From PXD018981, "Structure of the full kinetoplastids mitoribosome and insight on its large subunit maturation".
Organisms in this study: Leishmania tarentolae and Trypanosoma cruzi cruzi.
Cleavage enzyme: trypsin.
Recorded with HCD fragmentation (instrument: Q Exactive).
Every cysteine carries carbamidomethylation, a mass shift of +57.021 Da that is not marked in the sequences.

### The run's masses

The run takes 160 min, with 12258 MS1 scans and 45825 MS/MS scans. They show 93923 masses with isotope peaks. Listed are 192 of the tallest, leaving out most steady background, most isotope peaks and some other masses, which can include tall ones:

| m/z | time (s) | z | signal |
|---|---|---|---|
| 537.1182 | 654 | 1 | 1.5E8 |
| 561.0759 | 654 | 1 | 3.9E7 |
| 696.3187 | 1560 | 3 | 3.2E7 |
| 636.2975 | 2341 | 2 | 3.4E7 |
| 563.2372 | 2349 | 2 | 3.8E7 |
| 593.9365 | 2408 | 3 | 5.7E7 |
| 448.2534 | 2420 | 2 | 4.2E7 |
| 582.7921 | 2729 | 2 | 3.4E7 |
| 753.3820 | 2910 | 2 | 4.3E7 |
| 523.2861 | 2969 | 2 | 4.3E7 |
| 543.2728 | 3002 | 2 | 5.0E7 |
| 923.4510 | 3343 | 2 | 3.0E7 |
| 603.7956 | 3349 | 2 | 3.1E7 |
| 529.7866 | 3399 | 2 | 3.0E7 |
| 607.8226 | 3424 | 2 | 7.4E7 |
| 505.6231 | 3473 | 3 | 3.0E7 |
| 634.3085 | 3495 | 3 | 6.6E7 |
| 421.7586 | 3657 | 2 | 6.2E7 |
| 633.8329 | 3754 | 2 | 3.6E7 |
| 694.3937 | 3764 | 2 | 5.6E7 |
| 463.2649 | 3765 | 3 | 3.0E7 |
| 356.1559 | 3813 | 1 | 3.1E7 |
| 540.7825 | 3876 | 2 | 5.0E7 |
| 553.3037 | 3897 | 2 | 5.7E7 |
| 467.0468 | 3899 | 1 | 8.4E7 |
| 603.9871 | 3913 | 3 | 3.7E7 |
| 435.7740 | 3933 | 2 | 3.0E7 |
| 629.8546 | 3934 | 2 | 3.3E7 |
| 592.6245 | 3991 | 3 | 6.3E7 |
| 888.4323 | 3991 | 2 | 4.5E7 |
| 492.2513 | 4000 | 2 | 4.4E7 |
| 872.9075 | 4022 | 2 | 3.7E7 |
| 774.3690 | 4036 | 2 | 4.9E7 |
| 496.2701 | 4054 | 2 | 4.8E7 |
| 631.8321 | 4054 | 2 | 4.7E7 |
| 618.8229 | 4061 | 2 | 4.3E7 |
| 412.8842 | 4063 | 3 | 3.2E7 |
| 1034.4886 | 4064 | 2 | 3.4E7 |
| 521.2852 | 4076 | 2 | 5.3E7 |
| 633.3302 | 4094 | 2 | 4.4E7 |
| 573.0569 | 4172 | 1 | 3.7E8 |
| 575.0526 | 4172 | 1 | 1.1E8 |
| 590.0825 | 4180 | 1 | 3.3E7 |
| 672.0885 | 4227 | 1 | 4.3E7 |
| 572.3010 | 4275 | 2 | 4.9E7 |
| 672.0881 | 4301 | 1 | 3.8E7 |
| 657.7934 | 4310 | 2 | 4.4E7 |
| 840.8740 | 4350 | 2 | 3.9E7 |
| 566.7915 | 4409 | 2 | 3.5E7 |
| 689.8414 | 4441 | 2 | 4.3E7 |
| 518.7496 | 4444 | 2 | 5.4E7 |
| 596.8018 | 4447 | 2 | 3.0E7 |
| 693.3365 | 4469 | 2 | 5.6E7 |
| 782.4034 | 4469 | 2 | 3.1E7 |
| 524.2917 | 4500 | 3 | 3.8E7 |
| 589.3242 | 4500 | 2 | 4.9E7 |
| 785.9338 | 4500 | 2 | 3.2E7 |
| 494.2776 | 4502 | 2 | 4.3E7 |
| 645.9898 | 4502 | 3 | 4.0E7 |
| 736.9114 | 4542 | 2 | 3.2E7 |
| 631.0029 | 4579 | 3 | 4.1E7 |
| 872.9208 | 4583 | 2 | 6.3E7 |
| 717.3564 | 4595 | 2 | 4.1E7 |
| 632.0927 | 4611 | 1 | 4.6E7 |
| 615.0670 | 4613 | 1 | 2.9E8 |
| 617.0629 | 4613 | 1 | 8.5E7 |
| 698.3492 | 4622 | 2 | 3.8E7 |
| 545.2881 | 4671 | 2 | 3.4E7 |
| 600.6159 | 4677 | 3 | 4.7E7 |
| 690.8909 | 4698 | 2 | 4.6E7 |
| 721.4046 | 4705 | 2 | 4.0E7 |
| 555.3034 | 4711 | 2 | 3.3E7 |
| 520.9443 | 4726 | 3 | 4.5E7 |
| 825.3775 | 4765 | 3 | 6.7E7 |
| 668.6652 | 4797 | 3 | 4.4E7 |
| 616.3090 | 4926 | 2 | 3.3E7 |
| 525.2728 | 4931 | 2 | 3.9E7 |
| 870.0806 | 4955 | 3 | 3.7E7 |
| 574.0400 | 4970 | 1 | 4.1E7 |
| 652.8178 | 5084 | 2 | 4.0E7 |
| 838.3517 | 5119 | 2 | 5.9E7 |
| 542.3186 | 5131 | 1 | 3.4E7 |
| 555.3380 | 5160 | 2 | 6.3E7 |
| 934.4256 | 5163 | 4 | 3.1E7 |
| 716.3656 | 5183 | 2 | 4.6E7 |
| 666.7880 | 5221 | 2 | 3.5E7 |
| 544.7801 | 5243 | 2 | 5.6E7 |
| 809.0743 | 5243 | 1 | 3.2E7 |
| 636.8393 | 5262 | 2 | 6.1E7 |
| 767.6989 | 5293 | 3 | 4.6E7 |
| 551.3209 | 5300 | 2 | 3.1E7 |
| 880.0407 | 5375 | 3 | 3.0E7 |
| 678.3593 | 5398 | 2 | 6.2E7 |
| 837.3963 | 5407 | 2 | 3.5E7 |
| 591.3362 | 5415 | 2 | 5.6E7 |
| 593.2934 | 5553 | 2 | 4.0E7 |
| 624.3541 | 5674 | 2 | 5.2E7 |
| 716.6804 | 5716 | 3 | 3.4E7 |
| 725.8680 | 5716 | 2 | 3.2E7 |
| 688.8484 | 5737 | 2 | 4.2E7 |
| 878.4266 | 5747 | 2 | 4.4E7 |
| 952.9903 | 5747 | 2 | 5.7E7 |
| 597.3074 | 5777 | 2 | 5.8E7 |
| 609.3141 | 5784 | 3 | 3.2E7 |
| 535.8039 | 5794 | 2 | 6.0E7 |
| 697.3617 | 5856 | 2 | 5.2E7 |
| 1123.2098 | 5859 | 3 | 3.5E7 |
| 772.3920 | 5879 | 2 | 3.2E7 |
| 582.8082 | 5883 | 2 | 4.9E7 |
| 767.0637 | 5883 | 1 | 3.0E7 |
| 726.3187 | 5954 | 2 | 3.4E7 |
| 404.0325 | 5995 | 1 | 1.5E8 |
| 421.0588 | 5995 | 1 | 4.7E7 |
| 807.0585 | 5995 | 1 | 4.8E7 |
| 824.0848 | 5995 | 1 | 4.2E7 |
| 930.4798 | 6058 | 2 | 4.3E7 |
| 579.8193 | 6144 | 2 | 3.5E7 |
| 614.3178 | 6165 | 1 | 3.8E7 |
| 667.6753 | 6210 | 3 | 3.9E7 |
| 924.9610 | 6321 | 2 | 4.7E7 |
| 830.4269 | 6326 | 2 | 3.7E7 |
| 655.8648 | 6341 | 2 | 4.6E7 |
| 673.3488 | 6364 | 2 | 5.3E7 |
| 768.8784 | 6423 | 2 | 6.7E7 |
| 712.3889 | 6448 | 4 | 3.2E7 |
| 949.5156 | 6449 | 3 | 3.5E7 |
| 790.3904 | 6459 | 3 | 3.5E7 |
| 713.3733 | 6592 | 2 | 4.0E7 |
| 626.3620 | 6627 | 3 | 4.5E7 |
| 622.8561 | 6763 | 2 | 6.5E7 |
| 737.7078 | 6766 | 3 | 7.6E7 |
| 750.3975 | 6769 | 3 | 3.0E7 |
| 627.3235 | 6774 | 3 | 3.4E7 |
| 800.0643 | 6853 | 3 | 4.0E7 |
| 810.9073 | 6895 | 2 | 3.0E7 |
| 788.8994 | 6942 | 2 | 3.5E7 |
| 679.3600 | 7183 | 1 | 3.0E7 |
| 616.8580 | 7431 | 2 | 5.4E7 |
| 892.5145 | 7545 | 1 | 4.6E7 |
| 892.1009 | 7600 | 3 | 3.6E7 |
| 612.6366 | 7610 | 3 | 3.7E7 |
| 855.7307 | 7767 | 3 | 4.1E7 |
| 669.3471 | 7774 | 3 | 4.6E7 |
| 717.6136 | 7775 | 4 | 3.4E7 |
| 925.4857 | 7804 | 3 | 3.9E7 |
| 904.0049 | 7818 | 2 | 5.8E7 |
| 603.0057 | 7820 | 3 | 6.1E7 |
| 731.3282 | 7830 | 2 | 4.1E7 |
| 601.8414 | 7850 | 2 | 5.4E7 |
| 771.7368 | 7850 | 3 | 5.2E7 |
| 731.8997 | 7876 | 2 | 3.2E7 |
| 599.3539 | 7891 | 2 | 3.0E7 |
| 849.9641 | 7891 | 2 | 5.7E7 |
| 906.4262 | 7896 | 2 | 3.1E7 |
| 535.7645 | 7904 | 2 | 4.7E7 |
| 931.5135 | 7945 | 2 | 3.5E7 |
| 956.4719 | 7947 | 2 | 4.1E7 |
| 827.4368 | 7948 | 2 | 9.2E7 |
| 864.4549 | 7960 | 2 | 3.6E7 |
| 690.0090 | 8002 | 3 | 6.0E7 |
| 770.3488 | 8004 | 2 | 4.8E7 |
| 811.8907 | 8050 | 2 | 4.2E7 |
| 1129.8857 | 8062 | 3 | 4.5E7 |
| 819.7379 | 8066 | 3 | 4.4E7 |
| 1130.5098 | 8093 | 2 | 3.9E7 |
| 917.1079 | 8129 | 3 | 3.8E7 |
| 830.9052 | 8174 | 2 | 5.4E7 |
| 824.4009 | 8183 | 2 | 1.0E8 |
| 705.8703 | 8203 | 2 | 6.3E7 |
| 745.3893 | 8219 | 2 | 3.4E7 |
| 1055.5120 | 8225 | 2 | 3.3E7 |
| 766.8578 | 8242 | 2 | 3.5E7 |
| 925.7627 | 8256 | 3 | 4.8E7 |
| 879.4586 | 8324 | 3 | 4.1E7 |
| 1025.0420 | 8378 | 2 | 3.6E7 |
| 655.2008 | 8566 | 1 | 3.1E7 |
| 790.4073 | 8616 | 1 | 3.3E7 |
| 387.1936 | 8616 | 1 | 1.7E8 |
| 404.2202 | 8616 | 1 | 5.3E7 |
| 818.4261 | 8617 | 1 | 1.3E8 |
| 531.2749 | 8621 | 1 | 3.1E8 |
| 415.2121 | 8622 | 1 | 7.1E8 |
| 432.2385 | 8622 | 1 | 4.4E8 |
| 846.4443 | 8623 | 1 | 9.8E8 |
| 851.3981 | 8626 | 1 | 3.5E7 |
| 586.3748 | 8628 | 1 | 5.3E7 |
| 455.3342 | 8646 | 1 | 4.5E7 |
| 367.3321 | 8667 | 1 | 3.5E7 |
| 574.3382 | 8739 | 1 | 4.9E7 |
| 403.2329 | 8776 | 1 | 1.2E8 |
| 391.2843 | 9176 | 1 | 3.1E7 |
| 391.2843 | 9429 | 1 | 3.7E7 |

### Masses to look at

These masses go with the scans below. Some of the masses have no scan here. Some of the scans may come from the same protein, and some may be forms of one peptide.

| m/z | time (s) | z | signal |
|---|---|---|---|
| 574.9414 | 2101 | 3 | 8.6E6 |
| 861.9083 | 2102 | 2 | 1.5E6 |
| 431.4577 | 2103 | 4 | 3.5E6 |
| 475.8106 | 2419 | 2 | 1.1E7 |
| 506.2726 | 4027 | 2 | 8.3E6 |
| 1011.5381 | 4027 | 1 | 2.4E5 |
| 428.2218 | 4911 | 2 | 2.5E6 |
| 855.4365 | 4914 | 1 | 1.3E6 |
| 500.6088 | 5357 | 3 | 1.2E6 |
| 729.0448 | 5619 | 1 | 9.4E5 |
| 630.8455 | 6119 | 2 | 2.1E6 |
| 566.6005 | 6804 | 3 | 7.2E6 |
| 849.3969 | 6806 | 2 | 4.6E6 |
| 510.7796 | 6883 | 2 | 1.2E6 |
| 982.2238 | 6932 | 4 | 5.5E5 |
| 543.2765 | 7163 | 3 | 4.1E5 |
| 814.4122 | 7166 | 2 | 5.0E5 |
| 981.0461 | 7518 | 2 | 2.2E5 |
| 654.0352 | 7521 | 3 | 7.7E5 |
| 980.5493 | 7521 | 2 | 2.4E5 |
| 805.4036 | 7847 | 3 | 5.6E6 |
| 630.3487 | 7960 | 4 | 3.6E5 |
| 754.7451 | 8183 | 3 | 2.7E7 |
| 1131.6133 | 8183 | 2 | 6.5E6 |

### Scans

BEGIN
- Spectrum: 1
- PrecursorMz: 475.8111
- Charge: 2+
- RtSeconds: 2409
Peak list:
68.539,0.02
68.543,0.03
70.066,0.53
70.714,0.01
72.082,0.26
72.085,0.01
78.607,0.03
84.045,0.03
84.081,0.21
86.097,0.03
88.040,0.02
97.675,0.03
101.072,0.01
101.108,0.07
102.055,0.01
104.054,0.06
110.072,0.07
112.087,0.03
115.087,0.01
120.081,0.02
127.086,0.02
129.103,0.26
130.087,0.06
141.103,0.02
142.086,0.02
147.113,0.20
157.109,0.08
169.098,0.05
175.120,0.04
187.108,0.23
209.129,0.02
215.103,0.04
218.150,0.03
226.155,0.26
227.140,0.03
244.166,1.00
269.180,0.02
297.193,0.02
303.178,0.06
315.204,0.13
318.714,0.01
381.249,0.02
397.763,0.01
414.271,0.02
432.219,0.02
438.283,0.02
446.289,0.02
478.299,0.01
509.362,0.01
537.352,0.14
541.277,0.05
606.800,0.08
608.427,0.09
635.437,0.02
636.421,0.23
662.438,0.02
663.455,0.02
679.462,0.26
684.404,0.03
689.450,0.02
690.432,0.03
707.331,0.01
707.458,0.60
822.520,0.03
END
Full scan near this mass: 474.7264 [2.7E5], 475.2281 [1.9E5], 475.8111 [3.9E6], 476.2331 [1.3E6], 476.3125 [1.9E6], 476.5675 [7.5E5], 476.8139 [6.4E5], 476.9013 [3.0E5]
Fragment matches: {"imm(P)": 70.066, "imm(V)": 72.082, "imm(K-NH3)": 84.081, "imm(L/I)": 86.097, "imm(K)": 101.108, "imm(R-NH3)": 112.087, "y1-H2O": 129.103, "y1-NH3": 130.087, "internal AP-CO": 141.103, "y1": 147.113, "internal AP": 169.098, "y2-H2O": 226.155, "y2-NH3": 227.140, "y2": 244.166, "b5^2": 269.180, "y3-H2O": 297.193, "y3": 315.204, "b6^2": 318.714, "internal PLAV": 381.249, "y8^2": 397.763, "y4": 414.271, "b4": 438.283, "b5": 537.352, "a6": 608.427, "b6": 636.421, "a7": 679.462, "b7-H2O": 689.450, "b7-NH3": 690.432, "b7": 707.458}
Best candidate: RPLAVVAPK
Estimated probability: 0.99
Protein: Uncharacterized protein (LtaPh_0301400, A0A640KCN9)

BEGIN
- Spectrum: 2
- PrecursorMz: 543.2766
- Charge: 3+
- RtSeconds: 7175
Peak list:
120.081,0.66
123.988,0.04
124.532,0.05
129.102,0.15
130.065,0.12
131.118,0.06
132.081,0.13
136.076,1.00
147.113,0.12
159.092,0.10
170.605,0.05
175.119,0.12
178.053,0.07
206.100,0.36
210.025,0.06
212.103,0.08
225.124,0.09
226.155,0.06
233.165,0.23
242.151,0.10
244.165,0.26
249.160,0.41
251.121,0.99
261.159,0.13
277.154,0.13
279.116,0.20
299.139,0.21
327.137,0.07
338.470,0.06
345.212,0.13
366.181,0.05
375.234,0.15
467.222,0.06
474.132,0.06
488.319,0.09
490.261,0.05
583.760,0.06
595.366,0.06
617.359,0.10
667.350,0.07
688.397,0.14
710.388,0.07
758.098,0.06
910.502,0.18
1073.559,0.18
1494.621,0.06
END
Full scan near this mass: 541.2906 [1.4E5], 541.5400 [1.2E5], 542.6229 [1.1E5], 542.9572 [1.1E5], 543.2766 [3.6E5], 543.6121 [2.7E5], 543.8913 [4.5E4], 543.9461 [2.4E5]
Fragment matches: {"imm(F)": 120.081, "y1-H2O": 129.102, "imm(Y)": 136.076, "y1": 147.113, "y2-H2O": 226.155, "internal FL-CO": 233.165, "y2": 244.165, "internal LY-CO": 249.160, "a2": 251.121, "internal FL": 261.159, "internal LY": 277.154, "b2": 279.116, "internal YY-CO": 299.139, "internal YY": 327.137, "y3": 345.212, "internal DHIT": 467.222, "y5": 595.366, "y6": 710.388, "y8": 910.502, "y9": 1073.559}
Best candidate: MFLYYSIDHITPK
Estimated probability: 0.99
Protein: Uncharacterized protein (LtaPh_0301400, A0A640KCN9)

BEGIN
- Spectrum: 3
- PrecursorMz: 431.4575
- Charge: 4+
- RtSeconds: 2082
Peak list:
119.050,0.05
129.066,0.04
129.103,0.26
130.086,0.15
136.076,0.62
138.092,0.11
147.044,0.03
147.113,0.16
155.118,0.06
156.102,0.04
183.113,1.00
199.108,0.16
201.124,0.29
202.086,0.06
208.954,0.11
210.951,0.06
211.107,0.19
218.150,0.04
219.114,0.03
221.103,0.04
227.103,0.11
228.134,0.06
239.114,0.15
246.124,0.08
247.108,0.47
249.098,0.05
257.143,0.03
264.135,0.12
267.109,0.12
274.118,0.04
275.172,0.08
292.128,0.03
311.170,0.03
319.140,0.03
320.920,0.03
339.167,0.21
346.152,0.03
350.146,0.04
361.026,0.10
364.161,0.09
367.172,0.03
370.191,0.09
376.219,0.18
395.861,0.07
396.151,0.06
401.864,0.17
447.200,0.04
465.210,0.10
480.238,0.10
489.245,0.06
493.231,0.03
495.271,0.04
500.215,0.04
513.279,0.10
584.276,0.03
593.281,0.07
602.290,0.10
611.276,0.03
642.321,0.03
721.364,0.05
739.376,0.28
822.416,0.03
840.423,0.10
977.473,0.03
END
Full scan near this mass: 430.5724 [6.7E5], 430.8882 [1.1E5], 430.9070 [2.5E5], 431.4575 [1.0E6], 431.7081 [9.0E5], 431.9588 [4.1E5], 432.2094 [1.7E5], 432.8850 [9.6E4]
Fragment matches: {"internal GA": 129.066, "y1-H2O": 129.103, "y1-NH3": 130.086, "imm(Y)": 136.076, "y3^2": 138.092, "y1": 147.113, "internal TP": 199.108, "a2": 201.124, "b2-H2O": 211.107, "y2": 218.150, "internal HT-H2O": 221.103, "internal PE": 227.103, "internal VQ": 228.134, "internal HT": 239.114, "internal EH-H2O": 249.098, "y5^2": 257.143, "internal QY-CO": 264.135, "internal EH": 267.109, "y3": 275.172, "internal QY": 292.128, "b3-H2O": 339.167, "internal PEH-H2O": 346.152, "internal PEH": 364.161, "internal HTGA": 367.172, "y7^2": 370.191, "y4": 376.219, "y11^3": 401.864, "internal PEHT": 465.210, "y9-H2O^2": 480.238, "y9^2": 489.245, "y5-H2O": 495.271, "y5": 513.279, "y11-H2O^2": 593.281, "y11^2": 602.290, "y6": 642.321, "y7-H2O": 721.364, "y7": 739.376, "y8-H2O": 822.416, "y8": 840.423, "y9": 977.473}
Best candidate: EVQYPEHTPEHTGAK
Estimated probability: 0.99
Protein: Uncharacterized protein (LtaPh_0301400, A0A640KCN9)

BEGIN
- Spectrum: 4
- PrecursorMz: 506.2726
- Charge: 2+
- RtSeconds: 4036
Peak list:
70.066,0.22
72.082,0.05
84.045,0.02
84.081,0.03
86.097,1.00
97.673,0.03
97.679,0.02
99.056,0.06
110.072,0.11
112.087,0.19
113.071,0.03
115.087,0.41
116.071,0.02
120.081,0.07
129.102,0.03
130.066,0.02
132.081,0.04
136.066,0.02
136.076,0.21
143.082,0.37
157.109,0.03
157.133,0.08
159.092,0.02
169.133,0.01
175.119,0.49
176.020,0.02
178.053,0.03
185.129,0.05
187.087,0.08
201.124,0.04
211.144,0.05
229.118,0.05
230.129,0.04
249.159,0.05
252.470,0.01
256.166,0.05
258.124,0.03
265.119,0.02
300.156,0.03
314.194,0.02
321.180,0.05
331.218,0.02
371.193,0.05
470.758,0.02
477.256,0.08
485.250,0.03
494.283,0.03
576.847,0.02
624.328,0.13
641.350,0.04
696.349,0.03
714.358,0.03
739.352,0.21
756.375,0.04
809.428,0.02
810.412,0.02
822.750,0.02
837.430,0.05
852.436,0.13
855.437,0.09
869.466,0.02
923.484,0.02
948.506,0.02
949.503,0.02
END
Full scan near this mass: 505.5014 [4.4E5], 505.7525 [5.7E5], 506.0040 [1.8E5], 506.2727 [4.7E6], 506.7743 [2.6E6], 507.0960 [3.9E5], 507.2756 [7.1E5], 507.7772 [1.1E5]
Fragment matches: {"imm(L/I)": 86.097, "imm(R-NH3)": 112.087, "a2": 115.087, "imm(F)": 120.081, "imm(Y)": 136.076, "b2": 143.082, "y1-H2O": 157.109, "internal AL-CO": 157.133, "y1": 175.119, "internal AL": 185.129, "internal LD-CO": 201.124, "internal LD": 229.118, "b3": 256.166, "internal ALD": 300.156, "y2-NH3": 314.194, "y4^2": 321.180, "y2": 331.218, "b4": 371.193, "y7^2": 470.758, "y3-NH3": 477.256, "y3": 494.283, "y4-NH3": 624.328, "y4": 641.350, "y5-NH3": 739.352, "y5": 756.375, "a7": 809.428, "b7": 837.430, "y6-NH3": 852.436, "y6": 869.466, "y7-NH3": 923.484}
Best candidate: AALDFYRR
Estimated probability: 0.99
Protein: Uncharacterized protein (LtaPh_0301400, A0A640KCN9)

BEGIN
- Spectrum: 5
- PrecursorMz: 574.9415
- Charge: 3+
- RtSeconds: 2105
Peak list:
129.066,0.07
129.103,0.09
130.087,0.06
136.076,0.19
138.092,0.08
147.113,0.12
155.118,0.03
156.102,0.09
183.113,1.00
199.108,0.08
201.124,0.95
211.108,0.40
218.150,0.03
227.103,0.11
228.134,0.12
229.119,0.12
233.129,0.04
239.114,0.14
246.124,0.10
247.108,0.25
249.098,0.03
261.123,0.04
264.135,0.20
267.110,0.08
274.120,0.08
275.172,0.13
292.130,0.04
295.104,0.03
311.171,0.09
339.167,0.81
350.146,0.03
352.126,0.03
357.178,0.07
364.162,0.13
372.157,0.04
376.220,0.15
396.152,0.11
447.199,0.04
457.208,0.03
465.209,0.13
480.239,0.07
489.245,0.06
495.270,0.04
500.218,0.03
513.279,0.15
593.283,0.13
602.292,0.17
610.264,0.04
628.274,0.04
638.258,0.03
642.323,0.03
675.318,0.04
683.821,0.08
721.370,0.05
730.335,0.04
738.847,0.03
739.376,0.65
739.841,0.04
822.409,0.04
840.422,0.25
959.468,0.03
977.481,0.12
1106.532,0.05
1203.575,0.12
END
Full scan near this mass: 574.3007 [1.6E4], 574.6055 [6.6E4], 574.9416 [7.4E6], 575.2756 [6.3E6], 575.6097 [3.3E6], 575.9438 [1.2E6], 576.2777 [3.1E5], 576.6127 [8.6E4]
Same neutral mass as scan 3, in a different charge state and at about the same time. Shared peaks include that scan's y4, y5, y6, y7, y8, y9, y9^2 and y11^2.
Fragment matches: {"internal GA": 129.066, "y1-H2O": 129.103, "y1-NH3": 130.087, "imm(Y)": 136.076, "y3^2": 138.092, "y1": 147.113, "internal TP": 199.108, "a2": 201.124, "b2-H2O": 211.108, "y2": 218.150, "internal PE": 227.103, "internal VQ": 228.134, "b2": 229.119, "internal YP-CO": 233.129, "internal HT": 239.114, "internal EH-H2O": 249.098, "internal YP": 261.123, "internal QY-CO": 264.135, "internal EH": 267.110, "y3": 275.172, "internal QY": 292.130, "b3-H2O": 339.167, "b3": 357.178, "internal PEH": 364.162, "y4": 376.220, "internal PEHT": 465.209, "y9-H2O^2": 480.239, "y9^2": 489.245, "y5-H2O": 495.270, "y5": 513.279, "y11-H2O^2": 593.283, "y11^2": 602.292, "y6": 642.323, "y12^2": 683.821, "y7-H2O": 721.370, "y13-H2O^2": 738.847, "y7": 739.376, "y8-H2O": 822.409, "y8": 840.422, "y9-H2O": 959.468, "y9": 977.481, "y10": 1106.532, "y11": 1203.575}
Best candidate: EVQYPEHTPEHTGAK
Estimated probability: 0.99
Protein: Uncharacterized protein (LtaPh_0301400, A0A640KCN9)

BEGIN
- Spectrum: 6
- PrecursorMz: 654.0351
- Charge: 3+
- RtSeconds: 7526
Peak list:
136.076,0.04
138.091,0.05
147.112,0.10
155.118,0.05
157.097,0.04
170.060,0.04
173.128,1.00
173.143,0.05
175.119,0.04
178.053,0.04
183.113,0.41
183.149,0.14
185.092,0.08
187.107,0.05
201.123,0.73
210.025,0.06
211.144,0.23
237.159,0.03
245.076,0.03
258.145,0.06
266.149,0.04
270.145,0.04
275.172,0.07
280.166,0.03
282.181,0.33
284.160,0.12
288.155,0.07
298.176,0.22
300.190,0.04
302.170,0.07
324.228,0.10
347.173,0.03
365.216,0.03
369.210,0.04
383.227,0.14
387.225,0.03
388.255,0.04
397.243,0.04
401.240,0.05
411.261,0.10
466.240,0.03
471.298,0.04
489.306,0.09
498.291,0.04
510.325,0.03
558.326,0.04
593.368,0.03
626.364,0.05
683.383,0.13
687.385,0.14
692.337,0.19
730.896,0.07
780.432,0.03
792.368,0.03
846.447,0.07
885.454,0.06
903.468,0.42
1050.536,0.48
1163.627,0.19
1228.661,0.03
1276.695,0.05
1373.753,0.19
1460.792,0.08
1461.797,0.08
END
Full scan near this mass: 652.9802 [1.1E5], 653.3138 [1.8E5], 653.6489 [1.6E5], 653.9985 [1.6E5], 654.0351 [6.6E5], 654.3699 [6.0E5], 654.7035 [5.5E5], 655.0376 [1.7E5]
Fragment matches: {"imm(Y)": 136.076, "y2^2": 138.091, "y1": 147.112, "internal SP-CO": 157.097, "a2": 173.128, "b2-H2O": 183.113, "internal PL-CO": 183.149, "internal SP": 185.092, "internal VS": 187.107, "b2": 201.123, "internal PL": 211.144, "y2-NH3": 258.145, "internal VSP-H2O": 266.149, "internal TVS-H2O": 270.145, "y2": 275.172, "internal SPL-H2O": 280.166, "b3-H2O": 282.181, "internal VSP": 284.160, "internal TVS": 288.155, "internal SPL": 298.176, "b3": 300.190, "internal TVT": 302.170, "internal PLL": 324.228, "b4-H2O": 383.227, "internal VTVS": 387.225, "y3": 388.255, "internal VSPL": 397.243, "b4": 401.240, "internal SPLL": 411.261, "y4-H2O": 471.298, "y4": 489.306, "y5": 626.364, "y6": 683.383, "y12^2": 687.385, "y13^2": 730.896, "y14^2": 780.432, "y7": 846.447, "y8-H2O": 885.454, "y8": 903.468, "y9": 1050.536, "y10": 1163.627, "y11": 1276.695, "y12": 1373.753, "y13": 1460.792, "y13 M+1": 1461.797}
Best candidate: VTVTVSPLLFGYGHTLQK
Estimated probability: 0.99
Protein: Uncharacterized protein (LtaPh_0301400, A0A640KCN9)

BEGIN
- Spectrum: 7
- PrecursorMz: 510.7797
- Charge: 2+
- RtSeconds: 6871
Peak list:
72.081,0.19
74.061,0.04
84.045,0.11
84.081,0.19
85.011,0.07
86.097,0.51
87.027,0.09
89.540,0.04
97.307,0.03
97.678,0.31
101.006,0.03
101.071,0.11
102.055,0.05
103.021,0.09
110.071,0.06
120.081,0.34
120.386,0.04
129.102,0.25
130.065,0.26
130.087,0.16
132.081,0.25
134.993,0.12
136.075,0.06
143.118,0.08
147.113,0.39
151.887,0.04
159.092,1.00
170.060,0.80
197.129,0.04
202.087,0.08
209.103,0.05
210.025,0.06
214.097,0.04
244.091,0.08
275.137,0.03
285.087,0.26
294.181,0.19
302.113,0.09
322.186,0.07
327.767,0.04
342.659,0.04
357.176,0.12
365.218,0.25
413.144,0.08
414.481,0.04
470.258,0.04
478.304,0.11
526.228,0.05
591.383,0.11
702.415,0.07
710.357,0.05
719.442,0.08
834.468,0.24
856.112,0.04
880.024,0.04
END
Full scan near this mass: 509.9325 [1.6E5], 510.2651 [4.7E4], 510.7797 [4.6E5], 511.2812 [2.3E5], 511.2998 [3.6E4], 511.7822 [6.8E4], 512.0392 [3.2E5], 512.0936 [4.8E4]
Fragment matches: {"imm(Q-NH3)": 84.045, "imm(K-NH3)": 84.081, "imm(L/I)": 86.097, "imm(Q)": 101.071, "imm(F)": 120.081, "y1-H2O": 129.102, "y1-NH3": 130.087, "y1": 147.113, "imm(W)": 159.092, "internal DQ": 244.091, "y2": 294.181, "b2": 302.113, "internal DQL": 357.176, "y3": 365.218, "b3-NH3": 413.144, "internal DQLI": 470.258, "y4": 478.304, "b4-NH3": 526.228, "y5": 591.383, "y6-NH3": 702.415, "b6-NH3": 710.357, "y6": 719.442, "y7": 834.468}
Best candidate: WDQLIAFK
Estimated probability: 0.99
Protein: Uncharacterized protein (LtaPh_0301400, A0A640KCN9)

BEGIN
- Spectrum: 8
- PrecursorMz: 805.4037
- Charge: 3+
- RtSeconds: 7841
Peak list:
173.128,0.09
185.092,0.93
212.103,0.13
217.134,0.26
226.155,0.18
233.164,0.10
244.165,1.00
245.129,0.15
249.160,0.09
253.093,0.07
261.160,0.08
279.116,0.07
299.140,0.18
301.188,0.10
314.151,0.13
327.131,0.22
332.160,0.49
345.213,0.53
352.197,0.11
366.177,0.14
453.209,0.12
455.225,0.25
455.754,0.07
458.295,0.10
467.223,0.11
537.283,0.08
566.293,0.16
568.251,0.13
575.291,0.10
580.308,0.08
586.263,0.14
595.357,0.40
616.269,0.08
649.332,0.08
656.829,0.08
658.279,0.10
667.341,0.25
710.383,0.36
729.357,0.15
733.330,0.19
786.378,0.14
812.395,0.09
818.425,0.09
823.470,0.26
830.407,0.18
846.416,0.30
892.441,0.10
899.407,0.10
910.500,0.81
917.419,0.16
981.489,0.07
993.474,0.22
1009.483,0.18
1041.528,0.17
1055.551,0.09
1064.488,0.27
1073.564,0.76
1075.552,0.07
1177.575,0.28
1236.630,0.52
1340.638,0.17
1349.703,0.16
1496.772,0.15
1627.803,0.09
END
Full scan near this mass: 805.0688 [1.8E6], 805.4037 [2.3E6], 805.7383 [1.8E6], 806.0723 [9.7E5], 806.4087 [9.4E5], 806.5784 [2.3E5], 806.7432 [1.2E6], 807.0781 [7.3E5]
Fragment matches: {"b2": 185.092, "internal PN": 212.103, "internal PF-CO": 217.134, "y2-H2O": 226.155, "internal FL-CO": 233.164, "y2": 244.165, "internal PF": 245.129, "internal DH": 253.093, "internal FL": 261.160, "internal MF": 279.116, "b3-H2O": 314.151, "internal PND": 327.131, "b3": 332.160, "y3": 345.213, "internal HIT": 352.197, "internal IDH": 366.177, "internal SIDH": 453.209, "internal PNDK": 455.225, "y8^2": 455.754, "y4": 458.295, "internal DHIT": 467.223, "y9^2": 537.283, "internal PNDKM": 586.263, "y5": 595.357, "b6": 658.279, "y6": 710.383, "internal PNDKMF": 733.330, "b7": 786.378, "y7": 823.470, "b8-H2O": 899.407, "y8": 910.500, "b8": 917.419, "y17^2": 1041.528, "y9-H2O": 1055.551, "b9": 1064.488, "y9": 1073.564, "b10": 1177.575, "y10": 1236.630, "b11": 1340.638, "y11": 1349.703, "y12": 1496.772}
Best candidate: SPFPNDKMFLYYSIDHITPK with an M+1 precursor
Estimated probability: 0.99
Protein: Uncharacterized protein (LtaPh_0301400, A0A640KCN9)

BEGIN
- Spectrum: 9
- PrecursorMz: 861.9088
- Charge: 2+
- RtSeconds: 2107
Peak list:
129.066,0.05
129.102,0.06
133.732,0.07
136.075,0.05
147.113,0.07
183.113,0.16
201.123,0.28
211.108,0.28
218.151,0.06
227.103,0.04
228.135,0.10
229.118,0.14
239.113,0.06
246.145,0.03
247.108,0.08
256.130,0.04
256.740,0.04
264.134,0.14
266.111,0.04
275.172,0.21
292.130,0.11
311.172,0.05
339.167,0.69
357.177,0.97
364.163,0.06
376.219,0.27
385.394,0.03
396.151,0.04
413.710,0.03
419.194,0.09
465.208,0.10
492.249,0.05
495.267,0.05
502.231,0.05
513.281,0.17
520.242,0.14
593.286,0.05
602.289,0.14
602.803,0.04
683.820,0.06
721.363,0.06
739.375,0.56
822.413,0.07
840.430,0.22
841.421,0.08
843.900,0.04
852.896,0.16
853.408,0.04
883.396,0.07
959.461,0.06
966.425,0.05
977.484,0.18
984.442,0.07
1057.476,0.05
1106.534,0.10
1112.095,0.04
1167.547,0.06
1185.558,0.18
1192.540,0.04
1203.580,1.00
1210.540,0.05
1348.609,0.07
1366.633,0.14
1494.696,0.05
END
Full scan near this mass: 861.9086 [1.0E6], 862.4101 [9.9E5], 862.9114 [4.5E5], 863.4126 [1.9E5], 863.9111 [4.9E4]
The same neutral mass as scan 5, in a different charge state and at about the same time. Recurring here: that scan's y5, y7, y8, y9, y10, y11, y11^2 and y12^2.
Fragment matches: {"internal GA": 129.066, "y1-H2O": 129.102, "imm(Y)": 136.075, "y1": 147.113, "a2": 201.123, "b2-H2O": 211.108, "y2": 218.151, "internal PE": 227.103, "internal VQ": 228.135, "b2": 229.118, "internal HT": 239.113, "internal QY-CO": 264.134, "y3": 275.172, "internal QY": 292.130, "b3-H2O": 339.167, "b3": 357.177, "internal PEH": 364.163, "y4": 376.219, "internal PEHT": 465.208, "a4": 492.249, "y5-H2O": 495.267, "b4-H2O": 502.231, "y5": 513.281, "b4": 520.242, "y11-H2O^2": 593.286, "y11^2": 602.289, "y12^2": 683.820, "y7-H2O": 721.363, "y7": 739.375, "y8-H2O": 822.413, "y8": 840.430, "precursor-H2O^2": 852.896, "precursor-NH3^2": 853.408, "b7": 883.396, "y9-H2O": 959.461, "b8-H2O": 966.425, "y9": 977.484, "b8": 984.442, "y10": 1106.534, "y11-H2O": 1185.558, "b10-H2O": 1192.540, "y11": 1203.580, "b10": 1210.540, "y12-H2O": 1348.609, "y12": 1366.633, "y13": 1494.696}
Best candidate: EVQYPEHTPEHTGAK
Estimated probability: 0.99
Protein: Uncharacterized protein (LtaPh_0301400, A0A640KCN9)

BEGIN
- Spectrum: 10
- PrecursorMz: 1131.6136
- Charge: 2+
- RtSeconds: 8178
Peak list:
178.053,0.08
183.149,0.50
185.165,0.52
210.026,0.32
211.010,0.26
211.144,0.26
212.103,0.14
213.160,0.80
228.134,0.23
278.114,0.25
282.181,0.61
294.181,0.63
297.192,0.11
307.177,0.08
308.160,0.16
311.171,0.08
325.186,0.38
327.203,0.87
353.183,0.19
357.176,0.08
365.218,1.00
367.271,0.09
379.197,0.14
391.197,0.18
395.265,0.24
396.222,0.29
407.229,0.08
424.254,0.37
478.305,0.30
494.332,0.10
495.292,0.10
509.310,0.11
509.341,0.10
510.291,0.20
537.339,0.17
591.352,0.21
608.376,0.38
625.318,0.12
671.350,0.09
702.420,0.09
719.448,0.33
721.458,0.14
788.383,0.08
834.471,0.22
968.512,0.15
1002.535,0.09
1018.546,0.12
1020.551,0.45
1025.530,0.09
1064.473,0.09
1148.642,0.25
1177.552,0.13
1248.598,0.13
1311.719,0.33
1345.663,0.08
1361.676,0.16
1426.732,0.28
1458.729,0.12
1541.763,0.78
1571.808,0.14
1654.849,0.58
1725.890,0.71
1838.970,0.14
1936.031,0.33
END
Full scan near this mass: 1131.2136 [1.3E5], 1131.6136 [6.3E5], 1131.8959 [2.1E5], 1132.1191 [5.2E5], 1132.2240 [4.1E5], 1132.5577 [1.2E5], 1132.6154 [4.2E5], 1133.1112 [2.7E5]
Relative to scan 7, this peptide measures about 1241.67 Da heavier. Shared peaks include that scan's y2, y3, y4, y6 and y7.
Fragment matches: {"internal PI-CO": 183.149, "a2": 185.165, "internal PI": 211.144, "internal NP": 212.103, "b2": 213.160, "internal LN": 228.134, "internal PIA": 282.181, "y2": 294.181, "internal LNP": 325.186, "b3": 327.203, "internal DQL": 357.176, "y3": 365.218, "internal PIAI": 395.265, "internal NPIA": 396.222, "b4-NH3": 407.229, "b4": 424.254, "y4": 478.305, "a5": 509.341, "internal PIAID": 510.291, "b5": 537.339, "b6-NH3": 591.352, "b6": 608.376, "internal PIAIDD": 625.318, "y6-NH3": 702.420, "y6": 719.448, "b7": 721.458, "y7": 834.471, "y16^2": 968.512, "y8-H2O": 1002.535, "y8": 1020.551, "y17^2": 1025.530, "y9": 1148.642, "y10": 1311.719, "y11": 1426.732, "y12": 1541.763, "y13": 1654.849, "y14": 1725.890, "y15": 1838.970, "y16": 1936.031}
Best candidate: VLNPIAIDDYKWDQLIAFK
Estimated probability: 0.99
Protein: Uncharacterized protein (LtaPh_0301400, A0A640KCN9)

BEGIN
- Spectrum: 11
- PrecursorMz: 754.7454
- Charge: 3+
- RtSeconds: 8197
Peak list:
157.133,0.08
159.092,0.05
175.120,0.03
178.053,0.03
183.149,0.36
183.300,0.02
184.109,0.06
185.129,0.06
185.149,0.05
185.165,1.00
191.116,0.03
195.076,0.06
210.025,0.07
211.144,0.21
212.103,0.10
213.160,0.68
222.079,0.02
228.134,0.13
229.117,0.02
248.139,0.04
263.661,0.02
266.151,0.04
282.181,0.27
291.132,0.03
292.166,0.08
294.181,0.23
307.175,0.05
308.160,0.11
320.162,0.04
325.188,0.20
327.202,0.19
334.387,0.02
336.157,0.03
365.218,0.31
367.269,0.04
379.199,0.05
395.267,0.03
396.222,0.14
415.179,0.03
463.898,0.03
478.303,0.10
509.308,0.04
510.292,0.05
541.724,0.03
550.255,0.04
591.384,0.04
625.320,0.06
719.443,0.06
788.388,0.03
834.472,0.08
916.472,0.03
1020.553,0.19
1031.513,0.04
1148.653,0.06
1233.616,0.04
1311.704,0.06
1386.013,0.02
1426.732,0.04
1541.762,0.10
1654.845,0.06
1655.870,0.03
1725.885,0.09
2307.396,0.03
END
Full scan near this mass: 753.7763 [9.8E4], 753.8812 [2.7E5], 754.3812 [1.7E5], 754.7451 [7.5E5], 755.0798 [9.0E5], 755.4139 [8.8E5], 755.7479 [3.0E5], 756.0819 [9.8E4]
Same neutral mass as scan 10, in a different charge state and at about the same time. The peaks in common include that scan's y7, y8, y9, y10, y11, y12, y13 and y14.
Fragment matches: {"internal IA-CO": 157.133, "imm(W)": 159.092, "internal PI-CO": 183.149, "internal NP-CO": 184.109, "internal IA": 185.129, "a2": 185.165, "internal PI": 211.144, "internal NP": 212.103, "b2": 213.160, "internal LN": 228.134, "internal ID": 229.117, "internal PIA": 282.181, "internal YK": 292.166, "y2": 294.181, "internal LNP": 325.188, "b3": 327.202, "y3": 365.218, "internal PIAI": 395.267, "internal NPIA": 396.222, "internal AIDD": 415.179, "y4": 478.303, "internal PIAID": 510.292, "y5": 591.384, "internal PIAIDD": 625.320, "y6": 719.443, "y7": 834.472, "y8": 1020.553, "y9": 1148.653, "y10": 1311.704, "y11": 1426.732, "y12": 1541.762, "y13": 1654.845, "y14": 1725.885}
Best candidate: VLNPIAIDDYKWDQLIAFK
Estimated probability: 0.99
Protein: Uncharacterized protein (LtaPh_0301400, A0A640KCN9)

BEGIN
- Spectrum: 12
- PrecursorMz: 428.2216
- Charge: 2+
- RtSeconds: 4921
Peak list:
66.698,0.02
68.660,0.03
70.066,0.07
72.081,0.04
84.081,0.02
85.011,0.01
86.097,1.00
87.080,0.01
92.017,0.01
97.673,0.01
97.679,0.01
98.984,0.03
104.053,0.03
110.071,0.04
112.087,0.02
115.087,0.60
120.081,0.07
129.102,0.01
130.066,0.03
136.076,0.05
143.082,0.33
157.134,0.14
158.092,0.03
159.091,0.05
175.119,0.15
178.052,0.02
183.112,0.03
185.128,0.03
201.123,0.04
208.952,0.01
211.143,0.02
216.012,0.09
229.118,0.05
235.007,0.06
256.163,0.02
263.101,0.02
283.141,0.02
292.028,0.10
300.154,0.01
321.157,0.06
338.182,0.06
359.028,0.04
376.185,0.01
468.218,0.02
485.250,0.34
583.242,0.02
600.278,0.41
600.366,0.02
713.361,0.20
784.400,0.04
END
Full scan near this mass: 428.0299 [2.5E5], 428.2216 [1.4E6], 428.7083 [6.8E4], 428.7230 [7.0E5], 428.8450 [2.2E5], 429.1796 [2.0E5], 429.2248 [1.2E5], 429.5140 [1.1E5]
Relative to scan 4, this peptide measures about 156.10 Da lighter. Shared peaks include scan 4's b2, b3 and y1. Moved by the same mass: scan 4's y3 to 338.182 (y2 here), y4 to 485.250 (y3 here), y5 to 600.278 (y4 here), y6 to 713.361 (y5 here).
Fragment matches: {"imm(L/I)": 86.097, "imm(R-NH3)": 112.087, "a2": 115.087, "imm(F)": 120.081, "imm(Y)": 136.076, "b2": 143.082, "internal AL-CO": 157.134, "y1-NH3": 158.092, "y1": 175.119, "internal AL": 185.128, "internal LD-CO": 201.123, "internal LD": 229.118, "b3": 256.163, "internal DF": 263.101, "internal ALD": 300.154, "y2-NH3": 321.157, "y2": 338.182, "internal LDF": 376.185, "y3": 485.250, "y4": 600.278, "y5": 713.361, "y6": 784.400}
Best candidate: AALDFYR
Estimated probability: 0.99
Protein: Uncharacterized protein (LtaPh_0301400, A0A640KCN9)

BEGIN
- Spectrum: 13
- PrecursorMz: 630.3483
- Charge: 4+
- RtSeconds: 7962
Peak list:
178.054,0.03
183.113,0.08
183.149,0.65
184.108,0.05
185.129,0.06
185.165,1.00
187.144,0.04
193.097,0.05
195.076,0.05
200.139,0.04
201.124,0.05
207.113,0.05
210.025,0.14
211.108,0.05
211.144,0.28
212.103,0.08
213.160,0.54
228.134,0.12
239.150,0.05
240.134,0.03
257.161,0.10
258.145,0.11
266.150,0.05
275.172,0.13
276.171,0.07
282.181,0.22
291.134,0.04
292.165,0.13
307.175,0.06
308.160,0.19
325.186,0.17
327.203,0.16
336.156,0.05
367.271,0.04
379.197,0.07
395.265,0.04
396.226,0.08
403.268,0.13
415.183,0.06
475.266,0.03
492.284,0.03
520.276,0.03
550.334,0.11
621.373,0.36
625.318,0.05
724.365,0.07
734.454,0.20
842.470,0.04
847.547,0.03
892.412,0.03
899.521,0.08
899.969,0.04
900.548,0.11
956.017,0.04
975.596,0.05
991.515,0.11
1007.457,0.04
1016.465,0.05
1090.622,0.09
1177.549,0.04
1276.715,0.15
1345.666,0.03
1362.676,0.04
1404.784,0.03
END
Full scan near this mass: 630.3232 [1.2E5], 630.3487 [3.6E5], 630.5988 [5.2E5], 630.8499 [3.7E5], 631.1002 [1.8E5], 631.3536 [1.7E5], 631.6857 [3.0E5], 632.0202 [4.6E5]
Against scan 11, this peptide measures about 256.15 Da heavier. The peaks in common include scan 11's b2 and b3. Moved by the same mass: scan 11's y2 to 550.334 (y4 here), y3 to 621.373 (y5 here), y4 to 734.454 (y6 here), y5 to 847.547 (y7 here), y6 to 975.596 (y8 here).
Fragment matches: {"internal PI-CO": 183.149, "internal NP-CO": 184.108, "internal IA": 185.129, "a2": 185.165, "internal LN-CO": 200.139, "internal PI": 211.144, "internal NP": 212.103, "b2": 213.160, "internal LN": 228.134, "y2-H2O": 257.161, "y2-NH3": 258.145, "y2": 275.172, "internal FK": 276.171, "internal PIA": 282.181, "internal YK": 292.165, "internal LNP": 325.186, "b3": 327.203, "internal PIAI": 395.265, "internal NPIA": 396.226, "y3": 403.268, "internal AIDD": 415.183, "internal AFKQ": 475.266, "y4": 550.334, "y5": 621.373, "internal PIAIDD": 625.318, "y6": 734.454, "y7": 847.547, "y15^2": 956.017, "y8": 975.596, "y16^2": 991.515, "y9": 1090.622, "y10": 1276.715, "y11": 1404.784}
Best candidate: VLNPIAIDDYKWDQLIAFKQK
Estimated probability: 0.99
Protein: Uncharacterized protein (LtaPh_0301400, A0A640KCN9)

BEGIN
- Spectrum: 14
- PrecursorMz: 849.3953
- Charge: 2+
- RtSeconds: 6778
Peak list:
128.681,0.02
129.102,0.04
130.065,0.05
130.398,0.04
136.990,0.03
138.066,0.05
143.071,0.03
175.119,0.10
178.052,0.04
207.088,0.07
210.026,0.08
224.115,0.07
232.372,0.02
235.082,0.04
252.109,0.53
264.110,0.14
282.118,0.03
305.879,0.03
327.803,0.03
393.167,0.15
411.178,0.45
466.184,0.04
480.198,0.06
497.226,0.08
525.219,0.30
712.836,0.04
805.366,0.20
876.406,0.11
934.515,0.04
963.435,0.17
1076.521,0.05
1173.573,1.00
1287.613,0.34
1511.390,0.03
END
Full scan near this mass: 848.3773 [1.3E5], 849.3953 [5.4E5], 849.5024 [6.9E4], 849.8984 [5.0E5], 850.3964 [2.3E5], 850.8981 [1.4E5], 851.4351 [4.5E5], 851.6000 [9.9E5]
Fragment matches: {"y1": 175.119, "internal HN-CO": 224.115, "internal HN": 252.109, "b3-H2O": 393.167, "b3": 411.178, "a4": 497.226, "b4": 525.219, "y12^2": 712.836, "y6": 805.366, "y7": 876.406, "y8": 963.435, "y9": 1076.521, "y10": 1173.573, "y11": 1287.613}
Best candidate: SWHNPLSAPSMWER
Estimated probability: 0.99
Protein: Uncharacterized protein (LtaPh_0301400, A0A640KCN9)

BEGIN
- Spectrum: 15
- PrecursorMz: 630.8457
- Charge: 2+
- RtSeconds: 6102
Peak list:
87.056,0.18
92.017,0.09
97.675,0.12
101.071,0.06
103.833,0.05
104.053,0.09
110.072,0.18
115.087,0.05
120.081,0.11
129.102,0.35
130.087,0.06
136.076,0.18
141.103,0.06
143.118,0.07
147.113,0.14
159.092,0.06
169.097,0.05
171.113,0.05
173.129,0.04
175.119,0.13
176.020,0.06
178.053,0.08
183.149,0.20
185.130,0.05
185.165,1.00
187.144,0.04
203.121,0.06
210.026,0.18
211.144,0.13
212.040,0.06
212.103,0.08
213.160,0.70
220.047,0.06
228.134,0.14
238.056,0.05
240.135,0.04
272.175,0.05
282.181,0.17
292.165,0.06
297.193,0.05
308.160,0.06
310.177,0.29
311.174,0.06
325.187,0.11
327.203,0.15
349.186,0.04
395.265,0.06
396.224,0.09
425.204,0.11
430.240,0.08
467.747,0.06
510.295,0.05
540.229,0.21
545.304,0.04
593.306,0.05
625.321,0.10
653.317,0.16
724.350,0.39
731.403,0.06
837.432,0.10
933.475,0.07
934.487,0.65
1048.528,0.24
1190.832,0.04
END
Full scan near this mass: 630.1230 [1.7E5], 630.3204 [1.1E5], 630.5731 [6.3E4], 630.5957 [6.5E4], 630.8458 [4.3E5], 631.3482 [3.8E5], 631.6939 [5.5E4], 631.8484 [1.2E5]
Fragment matches: {"imm(N)": 87.056, "y1-H2O": 129.102, "y1-NH3": 130.087, "imm(Y)": 136.076, "y1": 147.113, "internal PI-CO": 183.149, "internal IA": 185.130, "a2": 185.165, "internal PI": 211.144, "internal NP": 212.103, "b2": 213.160, "internal LN": 228.134, "internal PIA": 282.181, "y2-H2O": 292.165, "y2": 310.177, "internal LNP": 325.187, "b3": 327.203, "internal PIAI": 395.265, "internal NPIA": 396.224, "y3": 425.204, "y8^2": 467.747, "internal PIAID": 510.295, "y4": 540.229, "internal PIAIDD": 625.321, "y5": 653.317, "y6": 724.350, "y7": 837.432, "y8": 934.487, "y9": 1048.528}
Best candidate: VLNPIAIDDYK
Estimated probability: 0.50
Also possible: VLNPLAIDDYK, 0.50
Leucine and isoleucine cannot be told apart here.
Protein: Uncharacterized protein (LtaPh_0301400, A0A640KCN9)

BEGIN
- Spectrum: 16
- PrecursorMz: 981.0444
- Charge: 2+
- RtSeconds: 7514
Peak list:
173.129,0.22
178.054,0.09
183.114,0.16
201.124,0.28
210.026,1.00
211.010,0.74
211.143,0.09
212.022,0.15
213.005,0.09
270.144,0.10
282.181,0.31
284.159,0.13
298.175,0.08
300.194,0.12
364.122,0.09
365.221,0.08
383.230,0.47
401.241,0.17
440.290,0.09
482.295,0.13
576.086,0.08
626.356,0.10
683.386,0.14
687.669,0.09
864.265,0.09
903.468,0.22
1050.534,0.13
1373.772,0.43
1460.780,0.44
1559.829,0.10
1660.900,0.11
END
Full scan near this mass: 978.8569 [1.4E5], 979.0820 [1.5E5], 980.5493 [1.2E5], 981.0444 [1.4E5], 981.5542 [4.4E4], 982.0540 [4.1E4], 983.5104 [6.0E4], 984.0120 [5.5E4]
Fragment matches: {"a2": 173.129, "b2-H2O": 183.114, "b2": 201.124, "internal PL": 211.143, "b3-H2O": 282.181, "internal VSP": 284.159, "internal SPL": 298.175, "b3": 300.194, "b4-H2O": 383.230, "b4": 401.241, "b5-H2O": 482.295, "y5": 626.356, "y6": 683.386, "y8": 903.468, "y9": 1050.534, "y12": 1373.772, "y13": 1460.780, "y14": 1559.829, "y15": 1660.900}
Best candidate: VTVTVSPLLFGYGHTLQK with an M+1 precursor
Estimated probability: 0.90
Protein: Uncharacterized protein (LtaPh_0301400, A0A640KCN9)

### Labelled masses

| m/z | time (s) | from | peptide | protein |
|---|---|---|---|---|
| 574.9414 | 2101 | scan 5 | EVQYPEHTPEHTGAK | Uncharacterized protein (A0A640KCN9) |
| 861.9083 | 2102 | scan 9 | EVQYPEHTPEHTGAK | Uncharacterized protein (A0A640KCN9) |
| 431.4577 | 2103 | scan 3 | EVQYPEHTPEHTGAK | Uncharacterized protein (A0A640KCN9) |
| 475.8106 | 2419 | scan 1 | RPLAVVAPK | Uncharacterized protein (A0A640KCN9) |
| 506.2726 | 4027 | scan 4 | AALDFYRR | Uncharacterized protein (A0A640KCN9) |
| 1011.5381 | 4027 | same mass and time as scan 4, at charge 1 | AALDFYRR | Uncharacterized protein (A0A640KCN9) |
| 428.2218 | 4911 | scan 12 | AALDFYR | Uncharacterized protein (A0A640KCN9) |
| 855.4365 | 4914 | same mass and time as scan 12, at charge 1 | AALDFYR | Uncharacterized protein (A0A640KCN9) |
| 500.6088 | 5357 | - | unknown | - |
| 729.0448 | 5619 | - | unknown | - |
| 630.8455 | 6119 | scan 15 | VLNPIAIDDYK (I or L uncertain) | Uncharacterized protein (A0A640KCN9) |
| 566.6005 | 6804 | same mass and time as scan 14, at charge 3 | SWHNPLSAPSMWER | Uncharacterized protein (A0A640KCN9) |
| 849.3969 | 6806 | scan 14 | SWHNPLSAPSMWER | Uncharacterized protein (A0A640KCN9) |
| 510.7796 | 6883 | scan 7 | WDQLIAFK | Uncharacterized protein (A0A640KCN9) |
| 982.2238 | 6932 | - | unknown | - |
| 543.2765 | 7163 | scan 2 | MFLYYSIDHITPK | Uncharacterized protein (A0A640KCN9) |
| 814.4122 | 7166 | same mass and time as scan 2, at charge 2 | MFLYYSIDHITPK | Uncharacterized protein (A0A640KCN9) |
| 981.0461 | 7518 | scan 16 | VTVTVSPLLFGYGHTLQK with an M+1 precursor | Uncharacterized protein (A0A640KCN9) |
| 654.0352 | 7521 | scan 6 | VTVTVSPLLFGYGHTLQK | Uncharacterized protein (A0A640KCN9) |
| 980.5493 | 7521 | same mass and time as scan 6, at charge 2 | VTVTVSPLLFGYGHTLQK | Uncharacterized protein (A0A640KCN9) |
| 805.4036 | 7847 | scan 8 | SPFPNDKMFLYYSIDHITPK with an M+1 precursor | Uncharacterized protein (A0A640KCN9) |
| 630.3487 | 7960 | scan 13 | VLNPIAIDDYKWDQLIAFKQK | Uncharacterized protein (A0A640KCN9) |
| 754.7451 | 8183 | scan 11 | VLNPIAIDDYKWDQLIAFK | Uncharacterized protein (A0A640KCN9) |
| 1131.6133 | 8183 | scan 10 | VLNPIAIDDYKWDQLIAFK | Uncharacterized protein (A0A640KCN9) |

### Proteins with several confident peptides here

- Scans 1, 2, 3, 4, 5, 6, 7, 8, 9, 10, 11, 12, 13, 14, 15 and 16: 12 peptides of Uncharacterized protein (LtaPh_0301400, A0A640KCN9). These scans cover residues 130-167, 181-206, 212-231 and 276-296 of its 311 residues.